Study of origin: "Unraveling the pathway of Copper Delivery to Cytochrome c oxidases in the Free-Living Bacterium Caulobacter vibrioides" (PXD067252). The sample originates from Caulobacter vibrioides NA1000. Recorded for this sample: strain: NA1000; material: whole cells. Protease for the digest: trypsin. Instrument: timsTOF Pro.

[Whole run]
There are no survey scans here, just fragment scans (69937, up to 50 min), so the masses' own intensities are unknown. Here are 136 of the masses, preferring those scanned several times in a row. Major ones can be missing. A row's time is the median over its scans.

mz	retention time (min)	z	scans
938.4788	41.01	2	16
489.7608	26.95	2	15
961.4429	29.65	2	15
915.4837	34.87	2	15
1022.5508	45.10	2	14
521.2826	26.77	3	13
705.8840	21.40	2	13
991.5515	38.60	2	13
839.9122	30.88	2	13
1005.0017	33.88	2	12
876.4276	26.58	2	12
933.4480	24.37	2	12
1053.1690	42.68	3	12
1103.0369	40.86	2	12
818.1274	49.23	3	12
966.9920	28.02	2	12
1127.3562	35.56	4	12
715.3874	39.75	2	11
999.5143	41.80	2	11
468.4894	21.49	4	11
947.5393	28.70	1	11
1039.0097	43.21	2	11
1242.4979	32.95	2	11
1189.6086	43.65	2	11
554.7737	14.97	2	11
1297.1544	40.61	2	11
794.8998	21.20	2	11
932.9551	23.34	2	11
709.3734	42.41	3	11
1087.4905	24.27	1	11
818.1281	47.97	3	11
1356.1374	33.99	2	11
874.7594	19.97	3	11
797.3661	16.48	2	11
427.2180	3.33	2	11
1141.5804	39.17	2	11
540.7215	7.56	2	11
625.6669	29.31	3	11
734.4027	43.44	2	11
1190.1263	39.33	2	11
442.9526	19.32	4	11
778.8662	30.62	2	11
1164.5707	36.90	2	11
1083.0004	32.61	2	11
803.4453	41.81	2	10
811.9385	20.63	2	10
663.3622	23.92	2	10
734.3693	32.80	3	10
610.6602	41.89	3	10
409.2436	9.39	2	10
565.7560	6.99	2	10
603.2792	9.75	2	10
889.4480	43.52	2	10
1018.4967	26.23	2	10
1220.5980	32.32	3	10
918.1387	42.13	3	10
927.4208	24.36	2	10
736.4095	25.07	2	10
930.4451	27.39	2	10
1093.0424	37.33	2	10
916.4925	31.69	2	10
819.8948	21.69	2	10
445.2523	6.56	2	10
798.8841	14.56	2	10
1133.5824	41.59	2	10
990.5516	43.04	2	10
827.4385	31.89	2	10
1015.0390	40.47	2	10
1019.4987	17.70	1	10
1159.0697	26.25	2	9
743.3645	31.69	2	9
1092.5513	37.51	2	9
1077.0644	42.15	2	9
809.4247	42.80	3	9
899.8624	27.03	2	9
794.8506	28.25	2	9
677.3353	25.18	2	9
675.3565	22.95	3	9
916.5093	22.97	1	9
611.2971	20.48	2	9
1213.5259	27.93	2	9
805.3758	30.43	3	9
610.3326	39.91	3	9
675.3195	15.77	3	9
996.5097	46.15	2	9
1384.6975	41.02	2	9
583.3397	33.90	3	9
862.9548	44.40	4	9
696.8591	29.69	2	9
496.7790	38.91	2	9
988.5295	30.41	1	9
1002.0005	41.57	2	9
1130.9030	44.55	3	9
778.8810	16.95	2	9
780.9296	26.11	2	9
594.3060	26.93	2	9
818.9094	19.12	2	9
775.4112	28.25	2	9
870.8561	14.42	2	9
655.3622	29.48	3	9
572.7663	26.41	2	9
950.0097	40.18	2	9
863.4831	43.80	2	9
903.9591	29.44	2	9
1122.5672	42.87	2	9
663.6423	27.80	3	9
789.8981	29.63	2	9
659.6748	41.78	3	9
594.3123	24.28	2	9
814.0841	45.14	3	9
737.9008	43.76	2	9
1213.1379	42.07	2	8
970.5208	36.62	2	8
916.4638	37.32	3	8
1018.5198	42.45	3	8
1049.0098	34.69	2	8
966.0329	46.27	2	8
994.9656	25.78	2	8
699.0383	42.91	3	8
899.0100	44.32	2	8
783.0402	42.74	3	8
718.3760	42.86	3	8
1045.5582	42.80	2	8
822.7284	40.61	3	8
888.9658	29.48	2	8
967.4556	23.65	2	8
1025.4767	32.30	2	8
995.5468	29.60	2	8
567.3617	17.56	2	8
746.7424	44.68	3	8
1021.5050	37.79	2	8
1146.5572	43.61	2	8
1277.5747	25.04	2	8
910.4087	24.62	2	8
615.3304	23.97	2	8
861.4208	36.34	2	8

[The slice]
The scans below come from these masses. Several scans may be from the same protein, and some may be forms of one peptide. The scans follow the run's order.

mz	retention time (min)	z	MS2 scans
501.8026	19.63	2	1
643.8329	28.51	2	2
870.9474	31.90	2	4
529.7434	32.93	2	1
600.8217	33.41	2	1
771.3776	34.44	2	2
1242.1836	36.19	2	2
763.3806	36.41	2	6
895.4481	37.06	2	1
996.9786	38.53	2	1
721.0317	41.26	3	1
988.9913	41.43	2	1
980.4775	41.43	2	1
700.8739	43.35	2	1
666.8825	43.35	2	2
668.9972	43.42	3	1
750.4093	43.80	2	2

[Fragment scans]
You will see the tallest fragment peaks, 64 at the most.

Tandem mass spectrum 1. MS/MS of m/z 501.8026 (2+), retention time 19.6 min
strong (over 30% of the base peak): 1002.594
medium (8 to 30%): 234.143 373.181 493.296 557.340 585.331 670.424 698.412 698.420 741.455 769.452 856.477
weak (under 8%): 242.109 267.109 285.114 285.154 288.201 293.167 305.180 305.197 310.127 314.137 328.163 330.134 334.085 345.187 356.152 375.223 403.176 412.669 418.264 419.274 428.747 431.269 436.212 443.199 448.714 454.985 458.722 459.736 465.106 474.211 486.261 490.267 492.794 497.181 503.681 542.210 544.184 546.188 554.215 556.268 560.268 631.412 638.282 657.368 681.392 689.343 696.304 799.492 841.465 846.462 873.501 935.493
Possible peptides: {"RSEIVLASK": "confident"}
Marked peaks: 234.143 [y2]; 293.167 [b5^2]; 305.180 [y3]; 345.187 [a3]; 356.152 [b3-17]; 373.181 [b3]; 418.264 [y4]; 428.747 [b8^2]; 486.261 [b4]; 492.794 [prec-18^2]; 557.340 [a5]; 585.331 [b5]; 670.424 [a6]; 681.392 [b6-17]; 698.420 [b6]; 741.455 [y7-18]; 769.452 [b7]; 856.477 [b8]; 1002.594 [prec]

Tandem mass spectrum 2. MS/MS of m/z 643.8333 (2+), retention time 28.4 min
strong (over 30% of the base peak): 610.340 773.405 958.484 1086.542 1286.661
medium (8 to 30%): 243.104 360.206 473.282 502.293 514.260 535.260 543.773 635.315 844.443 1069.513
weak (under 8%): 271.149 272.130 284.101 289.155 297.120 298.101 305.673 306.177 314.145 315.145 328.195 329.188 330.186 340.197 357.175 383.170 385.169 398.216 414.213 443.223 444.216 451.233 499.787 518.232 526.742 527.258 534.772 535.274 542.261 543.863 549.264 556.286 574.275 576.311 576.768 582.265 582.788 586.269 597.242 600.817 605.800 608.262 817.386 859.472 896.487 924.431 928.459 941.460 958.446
Possible peptides: {"SIQNAYHLANR": "confident"}
Marked peaks: 271.149 [y2-18]; 272.130 [y2-17]; 305.673 [y5^2]; 314.145 [internal QNA]; 414.213 [y7-17^2]; 443.223 [b4]; 473.282 [y4]; 514.260 [b5]; 535.260 [y9-17^2]; 543.773 [y9^2]; 610.340 [y5]; 635.315 [prec-17^2]; 773.405 [y6]; 844.443 [y7]; 941.460 [y8-17]; 958.484 [y8]; 1069.513 [y9-17]; 1086.542 [y9]; 1286.661 [prec]

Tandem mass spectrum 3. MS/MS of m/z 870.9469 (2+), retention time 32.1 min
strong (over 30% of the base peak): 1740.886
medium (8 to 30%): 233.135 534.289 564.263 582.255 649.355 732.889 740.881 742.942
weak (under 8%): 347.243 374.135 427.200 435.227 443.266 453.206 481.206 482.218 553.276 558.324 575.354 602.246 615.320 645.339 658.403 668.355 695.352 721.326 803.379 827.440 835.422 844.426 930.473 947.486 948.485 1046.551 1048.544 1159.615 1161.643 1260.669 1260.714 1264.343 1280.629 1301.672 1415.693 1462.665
Possible peptides: {"M[+15.9949]IGYTLVGSNDLDKAK": "probable"}
Marked peaks: 233.135 [a2]; 443.266 [y4-18]; 481.206 [b4]; 582.255 [b5]; 695.352 [b6]; 740.881 [y14^2]; 947.486 [y9]; 1046.551 [y10]; 1159.615 [y11]; 1260.669 [y12]; 1280.629 [b12]

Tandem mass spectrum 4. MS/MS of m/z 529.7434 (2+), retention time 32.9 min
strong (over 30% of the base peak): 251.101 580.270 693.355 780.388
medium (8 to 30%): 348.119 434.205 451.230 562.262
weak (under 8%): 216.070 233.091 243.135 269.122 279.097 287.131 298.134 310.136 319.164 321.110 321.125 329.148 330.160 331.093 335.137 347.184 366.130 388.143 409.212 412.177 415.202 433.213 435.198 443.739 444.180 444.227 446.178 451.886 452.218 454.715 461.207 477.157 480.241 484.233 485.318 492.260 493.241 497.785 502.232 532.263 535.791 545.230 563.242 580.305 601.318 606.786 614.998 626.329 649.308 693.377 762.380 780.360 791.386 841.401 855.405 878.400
Possible peptides: {"DYSLEFER": "confident"}
Marked peaks: 243.135 [internal LE]; 251.101 [a2]; 279.097 [b2]; 347.184 [y5^2]; 348.119 [b3-18]; 366.130 [b3]; 434.205 [y3-17]; 451.230 [y3]; 461.207 [b4-18]; 562.262 [y4-18]; 563.242 [y4-17]; 580.270 [y4]; 693.355 [y5]; 762.380 [y6-18]; 780.388 [y6]

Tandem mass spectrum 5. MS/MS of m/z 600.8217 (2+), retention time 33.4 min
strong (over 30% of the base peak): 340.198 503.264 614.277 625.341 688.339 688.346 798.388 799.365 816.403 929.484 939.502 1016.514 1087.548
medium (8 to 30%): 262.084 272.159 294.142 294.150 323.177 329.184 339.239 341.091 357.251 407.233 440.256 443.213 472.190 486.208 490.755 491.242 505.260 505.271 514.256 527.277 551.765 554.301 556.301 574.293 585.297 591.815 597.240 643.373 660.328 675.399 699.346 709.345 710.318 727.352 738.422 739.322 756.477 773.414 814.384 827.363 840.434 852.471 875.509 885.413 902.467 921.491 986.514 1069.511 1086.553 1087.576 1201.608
Possible peptides: {"IASIQNAYHLA": "confident"}
Marked peaks: 272.159 [b3]; 329.184 [internal SIQ]; 340.198 [y3]; 486.208 [internal NAYH]; 490.755 [b9-18^2]; 491.242 [b9-17^2]; 503.264 [y4]; 556.301 [b10^2]; 574.293 [y5]; 591.815 [prec-18^2]; 688.339 [y6]; 799.365 [y7-17]; 816.403 [y7]; 929.484 [y8]; 1016.514 [y9]; 1087.548 [y10]

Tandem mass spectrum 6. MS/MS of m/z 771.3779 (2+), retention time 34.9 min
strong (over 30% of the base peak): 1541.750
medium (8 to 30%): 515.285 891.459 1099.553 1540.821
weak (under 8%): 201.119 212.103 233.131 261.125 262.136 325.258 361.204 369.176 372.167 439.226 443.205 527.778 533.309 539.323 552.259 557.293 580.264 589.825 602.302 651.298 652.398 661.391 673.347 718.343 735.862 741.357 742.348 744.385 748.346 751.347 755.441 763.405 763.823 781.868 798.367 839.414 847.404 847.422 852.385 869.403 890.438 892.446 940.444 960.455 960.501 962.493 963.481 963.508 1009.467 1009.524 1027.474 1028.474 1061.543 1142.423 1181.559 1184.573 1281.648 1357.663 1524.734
Against scan 3, the neutral mass is about 199.14 Da lighter. Shifted by that mass: that scan's y9 to 748.346 (y7 here), y10 to 847.422 (y8 here), y12 to 1061.543 (y10 here).
Possible peptides: {"M[+15.9949]IGYTLVGSNDLDK": "probable"}
Marked peaks: 233.131 [a2]; 261.125 [b2]; 262.136 [y2]; 748.346 [y7]; 847.422 [y8]; 960.501 [y9]; 1061.543 [y10]; 1281.648 [y12]; 1541.750 [prec]

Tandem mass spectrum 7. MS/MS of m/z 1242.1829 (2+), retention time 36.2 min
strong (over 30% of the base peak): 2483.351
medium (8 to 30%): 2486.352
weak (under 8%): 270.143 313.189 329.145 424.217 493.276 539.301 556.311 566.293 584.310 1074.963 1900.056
Possible peptides: {"GLGDAAVPATIPAPVEAAPAKAEAAPK": "possible"}
Marked peaks: 556.311 [a7]; 566.293 [b7-18]; 584.310 [b7]; 1900.056 [y20]; 2483.351 [prec]

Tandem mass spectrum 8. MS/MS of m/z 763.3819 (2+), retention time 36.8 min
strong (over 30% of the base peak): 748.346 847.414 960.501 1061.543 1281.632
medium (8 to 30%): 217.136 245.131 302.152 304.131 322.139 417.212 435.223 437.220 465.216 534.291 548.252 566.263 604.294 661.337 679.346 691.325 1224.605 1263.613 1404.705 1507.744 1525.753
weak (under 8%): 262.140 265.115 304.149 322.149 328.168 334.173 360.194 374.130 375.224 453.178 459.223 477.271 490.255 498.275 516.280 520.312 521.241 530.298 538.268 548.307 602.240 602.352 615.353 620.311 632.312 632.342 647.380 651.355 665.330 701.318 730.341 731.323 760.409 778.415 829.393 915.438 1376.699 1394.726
Relative to scan 6, this peptide measures about 15.99 Da lighter. The peaks in common include scan 6's y2, y7, y8, y9, y10 and y12. Moved by the same mass: scan 6's b2 to 245.131.
Possible peptides: {"MIGYTLVGSNDLDK": "confident"}
Marked peaks: 217.136 [a2]; 245.131 [b2]; 262.140 [y2]; 302.152 [b3]; 304.131 [internal GYT-18]; 322.139 [internal GYT]; 334.173 [internal IGY]; 374.130 [internal GSND]; 375.224 [y3]; 435.223 [internal IGYT]; 437.220 [a4]; 465.216 [b4]; 477.271 [internal YTLV]; 490.255 [y4]; 538.268 [a5]; 548.252 [b5-18]; 566.263 [b5]; 604.294 [y5]; 632.312 [y12-18^2]; 651.355 [a6]; 661.337 [b6-18]; 679.346 [b6]; 691.325 [y6]; 730.341 [y7-18]; 731.323 [y7-17]; 748.346 [y7]; 760.409 [b7-18]; 778.415 [b7]; 847.414 [y8]; 960.501 [y9]; 1061.543 [y10]; 1224.605 [y11]; 1263.613 [y12-18]; 1281.632 [y12]; 1376.699 [y13-18]; 1394.726 [y13]; 1525.753 [prec]

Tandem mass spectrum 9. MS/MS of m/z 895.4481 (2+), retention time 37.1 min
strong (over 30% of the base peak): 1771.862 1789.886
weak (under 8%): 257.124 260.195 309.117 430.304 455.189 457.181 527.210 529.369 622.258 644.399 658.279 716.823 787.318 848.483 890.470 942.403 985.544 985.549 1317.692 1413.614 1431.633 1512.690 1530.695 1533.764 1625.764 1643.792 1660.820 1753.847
Possible peptides: {"QQSEANFHGFDVAVLK": "confident"}
Marked peaks: 257.124 [b2]; 260.195 [y2]; 430.304 [y4]; 455.189 [b4-18]; 527.210 [b5-17]; 529.369 [y5]; 622.258 [b11-18^2]; 644.399 [y6]; 658.279 [b6]; 848.483 [y8]; 942.403 [b8]; 985.549 [y9]; 1317.692 [y12]; 1413.614 [b13-18]; 1431.633 [b13]; 1512.690 [b14-18]; 1530.695 [b14]; 1533.764 [y14]; 1625.764 [b15-18]; 1643.792 [b15]; 1789.886 [prec]

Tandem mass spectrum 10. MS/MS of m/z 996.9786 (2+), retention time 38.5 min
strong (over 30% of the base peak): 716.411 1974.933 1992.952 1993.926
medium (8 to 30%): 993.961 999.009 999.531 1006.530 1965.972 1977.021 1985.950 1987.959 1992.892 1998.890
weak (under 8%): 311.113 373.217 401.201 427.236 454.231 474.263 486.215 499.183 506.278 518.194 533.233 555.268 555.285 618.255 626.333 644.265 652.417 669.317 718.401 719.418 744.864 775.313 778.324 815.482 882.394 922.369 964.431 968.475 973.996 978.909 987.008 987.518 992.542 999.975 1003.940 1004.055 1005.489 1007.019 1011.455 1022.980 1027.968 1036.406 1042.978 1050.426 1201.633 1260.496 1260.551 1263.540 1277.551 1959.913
Possible peptides: {"QQFEQMEEQVPLM[+15.9949]LAR": "probable"}
Marked peaks: 506.278 [y4]; 533.233 [b4]; 644.265 [b5-17]; 652.417 [y6-64]; 716.411 [y6]; 775.313 [b6-17]; 815.482 [y7]; 1050.426 [b8]; 1201.633 [y10]; 1277.551 [b10]; 1992.952 [prec]

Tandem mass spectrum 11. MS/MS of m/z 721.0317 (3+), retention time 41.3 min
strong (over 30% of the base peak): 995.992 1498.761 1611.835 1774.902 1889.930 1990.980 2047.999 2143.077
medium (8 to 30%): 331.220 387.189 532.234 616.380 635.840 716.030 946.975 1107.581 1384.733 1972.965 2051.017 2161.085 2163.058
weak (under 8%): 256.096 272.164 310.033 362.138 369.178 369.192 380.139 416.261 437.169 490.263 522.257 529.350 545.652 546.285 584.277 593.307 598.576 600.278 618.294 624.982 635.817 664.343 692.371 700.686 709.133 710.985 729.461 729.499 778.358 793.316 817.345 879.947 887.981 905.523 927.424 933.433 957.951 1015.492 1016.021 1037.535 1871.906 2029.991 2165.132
Possible peptides: {"LGTDYLDLYQLHWPDRR": "confident"}
Marked peaks: 272.164 [b3]; 331.220 [y2]; 369.178 [b4-18]; 387.189 [b4]; 437.169 [internal GTDY]; 490.263 [y7^2]; 532.234 [b5-18]; 635.817 [y9^2]; 692.371 [y10^2]; 778.358 [b7]; 995.992 [y15^2]; 1015.492 [y16-18^2]; 1107.581 [y8]; 1498.761 [y11]; 1611.835 [y12]; 1774.902 [y13]; 1871.906 [y14-18]; 1889.930 [y14]; 1972.965 [y15-18]; 1990.980 [y15]; 2029.991 [y16-18]; 2047.999 [y16]; 2161.085 [prec]

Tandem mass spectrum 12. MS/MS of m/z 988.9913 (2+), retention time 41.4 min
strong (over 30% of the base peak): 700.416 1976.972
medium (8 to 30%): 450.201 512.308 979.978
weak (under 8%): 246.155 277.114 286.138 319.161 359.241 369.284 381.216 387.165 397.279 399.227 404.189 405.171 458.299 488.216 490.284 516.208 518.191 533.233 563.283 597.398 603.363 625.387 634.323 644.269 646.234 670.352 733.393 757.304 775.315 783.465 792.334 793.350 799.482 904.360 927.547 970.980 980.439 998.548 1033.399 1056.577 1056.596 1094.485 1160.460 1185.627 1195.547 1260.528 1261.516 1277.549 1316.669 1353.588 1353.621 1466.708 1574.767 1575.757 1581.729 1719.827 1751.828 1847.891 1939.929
Possible peptides: {"QQFEQMEEQVPLMLAR": "probable"}
Marked peaks: 246.155 [y2]; 359.241 [y3]; 387.165 [b3-17]; 404.189 [b3]; 490.284 [y4]; 516.208 [b4-17]; 518.191 [internal EQME]; 533.233 [b4]; 603.363 [y5]; 644.269 [b5-17]; 700.416 [y6]; 775.315 [b6-17]; 792.334 [b6]; 799.482 [y7]; 904.360 [b7-17]; 927.547 [y8]; 979.978 [prec-18^2]; 1033.399 [b8-17]; 1056.596 [y9]; 1160.460 [b9-18]; 1185.627 [y10]; 1260.528 [b10-17]; 1277.549 [b10]; 1316.669 [y11]
Likely also present: IIGIDLGTTNSC[+57.0215]VAIMDGK, 2+, precursor 989.49. Ions: 319.161 [y3]; 397.279 [b4]; 450.201 [y4]; 512.308 [b5]; 563.283 [y5]; 625.387 [b6]; 634.323 [y6]; 733.393 [y7]; 783.465 [b8]; 998.548 [b10]; 1195.547 [y11]; 1581.729 [y15]; 1751.828 [y17]

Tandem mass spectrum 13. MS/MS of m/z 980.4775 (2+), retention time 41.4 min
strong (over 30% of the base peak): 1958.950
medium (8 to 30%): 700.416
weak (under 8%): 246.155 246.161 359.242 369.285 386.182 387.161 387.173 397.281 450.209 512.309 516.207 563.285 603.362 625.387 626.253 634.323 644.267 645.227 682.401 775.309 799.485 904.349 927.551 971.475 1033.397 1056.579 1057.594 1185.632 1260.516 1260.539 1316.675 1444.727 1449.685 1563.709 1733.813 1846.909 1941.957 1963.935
Compared with scan 12, this peptide measures about 17.03 Da lighter. Shared peaks include scan 12's y3, y5, y6, y7, y8, y9, y10 and y11. Moved by the same mass: that scan's b3 to 387.161, b4 to 516.207, b6 to 775.309, b10 to 1260.516.
Possible peptides: {"[-17.0265]-QQFEQMEEQVPLMLAR": "probable"}
Marked peaks: 246.155 [y2]; 359.242 [y3]; 387.161 [b3]; 516.207 [b4]; 603.362 [y5]; 626.253 [b5-18]; 644.267 [b5]; 700.416 [y6]; 775.309 [b6]; 799.485 [y7]; 904.349 [b7]; 927.551 [y8]; 971.475 [prec-18^2]; 1033.397 [b8]; 1056.579 [y9]; 1185.632 [y10]; 1260.516 [b10]; 1316.675 [y11]; 1444.727 [y12]

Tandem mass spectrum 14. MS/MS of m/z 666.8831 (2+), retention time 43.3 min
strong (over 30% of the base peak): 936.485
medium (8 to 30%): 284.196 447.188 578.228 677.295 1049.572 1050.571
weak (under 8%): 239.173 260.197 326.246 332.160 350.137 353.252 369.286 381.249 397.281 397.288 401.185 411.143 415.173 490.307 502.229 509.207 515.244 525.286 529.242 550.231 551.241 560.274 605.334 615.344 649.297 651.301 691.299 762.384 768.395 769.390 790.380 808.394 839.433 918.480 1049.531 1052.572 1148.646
Possible peptides: {"ALVLPAYDMVLK": "confident"}
Marked peaks: 260.197 [y2]; 284.196 [b3]; 326.246 [internal LVL]; 332.160 [internal PAY]; 350.137 [internal AYD]; 369.286 [a4]; 381.249 [internal VLPA]; 397.281 [b4]; 447.188 [internal PAYD]; 490.307 [y4]; 509.207 [internal YDMV]; 525.286 [y9^2]; 578.228 [internal PAYDM]; 605.334 [y5]; 677.295 [internal PAYDMV]; 768.395 [y6]; 839.433 [y7]; 918.480 [y8-18]; 936.485 [y8]; 1049.572 [y9]; 1050.571 [y9 13C]; 1148.646 [y10]

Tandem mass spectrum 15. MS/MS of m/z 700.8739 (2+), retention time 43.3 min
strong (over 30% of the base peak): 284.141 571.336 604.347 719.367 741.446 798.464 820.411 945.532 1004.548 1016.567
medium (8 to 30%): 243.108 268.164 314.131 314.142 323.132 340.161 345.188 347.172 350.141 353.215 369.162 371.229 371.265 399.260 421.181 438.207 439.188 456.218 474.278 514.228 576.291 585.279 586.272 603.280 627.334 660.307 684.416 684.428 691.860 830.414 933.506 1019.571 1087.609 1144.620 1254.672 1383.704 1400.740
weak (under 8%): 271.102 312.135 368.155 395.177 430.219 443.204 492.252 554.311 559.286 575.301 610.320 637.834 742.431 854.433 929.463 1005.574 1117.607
Possible peptides: {"AGQGAAFGGLPWLR": "confident"}
Marked peaks: 243.108 [internal GQG]; 268.164 [internal GLP]; 284.141 [internal PW]; 314.142 [b4]; 347.172 [internal GAAF]; 368.155 [b5-17]; 438.207 [b6-18]; 439.188 [b6-17]; 456.218 [b6]; 474.278 [y3]; 554.311 [y4-17]; 571.336 [y4]; 585.279 [b7-18]; 586.272 [b7-17]; 603.280 [b7]; 660.307 [b8]; 684.416 [y5]; 691.860 [prec-18^2]; 741.446 [y6]; 798.464 [y7]; 830.414 [b10]; 945.532 [y8]; 1016.567 [y9]; 1087.609 [y10]; 1144.620 [y11]; 1400.740 [prec]

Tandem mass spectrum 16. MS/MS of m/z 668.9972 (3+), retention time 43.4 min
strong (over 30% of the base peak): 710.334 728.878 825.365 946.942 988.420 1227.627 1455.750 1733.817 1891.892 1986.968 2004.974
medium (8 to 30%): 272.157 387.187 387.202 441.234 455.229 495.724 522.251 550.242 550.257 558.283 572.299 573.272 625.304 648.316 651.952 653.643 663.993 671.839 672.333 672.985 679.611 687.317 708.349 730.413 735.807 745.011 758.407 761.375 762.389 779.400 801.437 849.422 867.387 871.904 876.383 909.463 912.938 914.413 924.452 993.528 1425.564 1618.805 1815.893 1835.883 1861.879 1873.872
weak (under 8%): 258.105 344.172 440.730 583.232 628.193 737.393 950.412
Against scan 11, the neutral mass is about 156.10 Da lighter. Recurring here: that scan's b3 and b4. Shifted by that mass: scan 11's y12 to 1455.750 (y11 here), y14 to 1733.817 (y13 here), y16 to 1891.892 (y15 here).
Possible peptides: {"LGTDYLDLYQLHWPDR": "confident"}
Marked peaks: 272.157 [b3]; 387.187 [b4]; 387.202 [y3]; 550.257 [b5]; 573.272 [y4]; 671.839 [y10^2]; 708.349 [b12-17^2]; 710.334 [y5]; 849.422 [b14-18^2]; 1227.627 [y9]; 1455.750 [y11]; 1618.805 [b13]; 1733.817 [y13]; 1873.872 [y15-18]; 1891.892 [y15]; 2004.974 [prec]

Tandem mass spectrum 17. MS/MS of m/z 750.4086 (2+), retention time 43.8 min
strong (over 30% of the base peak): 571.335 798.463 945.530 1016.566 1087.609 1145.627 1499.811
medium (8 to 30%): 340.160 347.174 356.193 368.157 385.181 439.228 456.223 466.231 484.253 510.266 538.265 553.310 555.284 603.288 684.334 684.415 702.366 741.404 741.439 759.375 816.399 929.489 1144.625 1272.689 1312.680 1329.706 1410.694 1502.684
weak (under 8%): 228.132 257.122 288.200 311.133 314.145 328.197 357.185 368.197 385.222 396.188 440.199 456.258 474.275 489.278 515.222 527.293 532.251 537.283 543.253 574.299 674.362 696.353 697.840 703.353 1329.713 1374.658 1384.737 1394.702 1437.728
Compared with scan 15, the neutral mass is about 99.07 Da heavier. Shared peaks include scan 15's y4, y5, y6, y7, y8, y9, y10 and y11. Shifted by that mass: scan 15's b6 to 555.284 (b7 here), b7 to 702.366 (b8 here), b8 to 759.375 (b9 here), b10 to 929.489 (b11 here).
Possible peptides: {"VAGQGAAFGGLPWLR": "confident"}
Marked peaks: 228.132 [b3]; 257.122 [internal AGQ]; 288.200 [y2]; 314.145 [internal AGQG]; 328.197 [a4]; 347.174 [internal GAAF]; 356.193 [b4]; 396.188 [b5-17]; 456.258 [a6]; 474.275 [y3]; 484.253 [b6]; 527.293 [a7]; 537.283 [b7-18]; 538.265 [b7-17]; 555.284 [b7]; 571.335 [y4]; 674.362 [a8]; 684.334 [b8-18]; 684.415 [y5]; 702.366 [b8]; 741.404 [prec-18^2]; 741.439 [y6]; 759.375 [b9]; 798.463 [y7]; 816.399 [b10]; 929.489 [b11]; 945.530 [y8]; 1016.566 [y9]; 1087.609 [y10]; 1144.625 [y11]; 1145.627 [y11 13C]; 1272.689 [y12]; 1312.680 [y13-17]; 1329.706 [y13]; 1499.811 [prec]

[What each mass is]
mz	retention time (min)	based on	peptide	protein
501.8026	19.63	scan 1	RSEIVLASK	Tas protein (A0A0H3CEA3)
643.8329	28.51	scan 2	SIQNAYHLANR	Tas protein (A0A0H3CEA3)
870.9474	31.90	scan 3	M[+15.9949]IGYTLVGSNDLDKAK	Glyoxalase family protein (A0A0H3C765)
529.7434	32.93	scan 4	DYSLEFER	Tas protein (A0A0H3CEA3)
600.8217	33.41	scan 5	IASIQNAYHLA	Tas protein (A0A0H3CEA3)
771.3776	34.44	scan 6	M[+15.9949]IGYTLVGSNDLDK	Glyoxalase family protein (A0A0H3C765)
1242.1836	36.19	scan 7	GLGDAAVPATIPAPVEAAPAKAEAAPK (uncertain)	rplU, if the peptide is right
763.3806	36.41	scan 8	MIGYTLVGSNDLDK	Glyoxalase family protein (A0A0H3C765)
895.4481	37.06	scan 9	QQSEANFHGFDVAVLK	glyQ
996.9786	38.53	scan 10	QQFEQMEEQVPLM[+15.9949]LAR	glyQ
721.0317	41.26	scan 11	LGTDYLDLYQLHWPDRR	Tas protein (A0A0H3CEA3)
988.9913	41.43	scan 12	QQFEQMEEQVPLMLAR	glyQ
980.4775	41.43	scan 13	[-17.0265]-QQFEQMEEQVPLMLAR	glyQ
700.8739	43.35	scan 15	AGQGAAFGGLPWLR	Tas protein (A0A0H3CEA3)
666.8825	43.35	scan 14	ALVLPAYDMVLK	glyQ
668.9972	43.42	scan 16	LGTDYLDLYQLHWPDR	Tas protein (A0A0H3CEA3)
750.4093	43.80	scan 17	VAGQGAAFGGLPWLR	Tas protein (A0A0H3CEA3)

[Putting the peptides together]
- Scans 1, 2, 4, 5, 11, 15, 16 and 17: 8 peptides of Tas protein (CCNA_03777, A0A0H3CEA3). These scans cover residues 79-102, 126-142, 153-160 and 205-217 of its 350 residues.
- Scans 3, 6 and 8: 2 peptides of Glyoxalase family protein (CCNA_01038, A0A0H3C765). These scans cover residues 1-16 of its 129 residues.
- Scans 9, 10, 12, 13 and 14: 3 peptides of Glycine--tRNA ligase alpha subunit (glyQ, B8H516). These scans cover residues 207-238 and 244-255 of its 299 residues.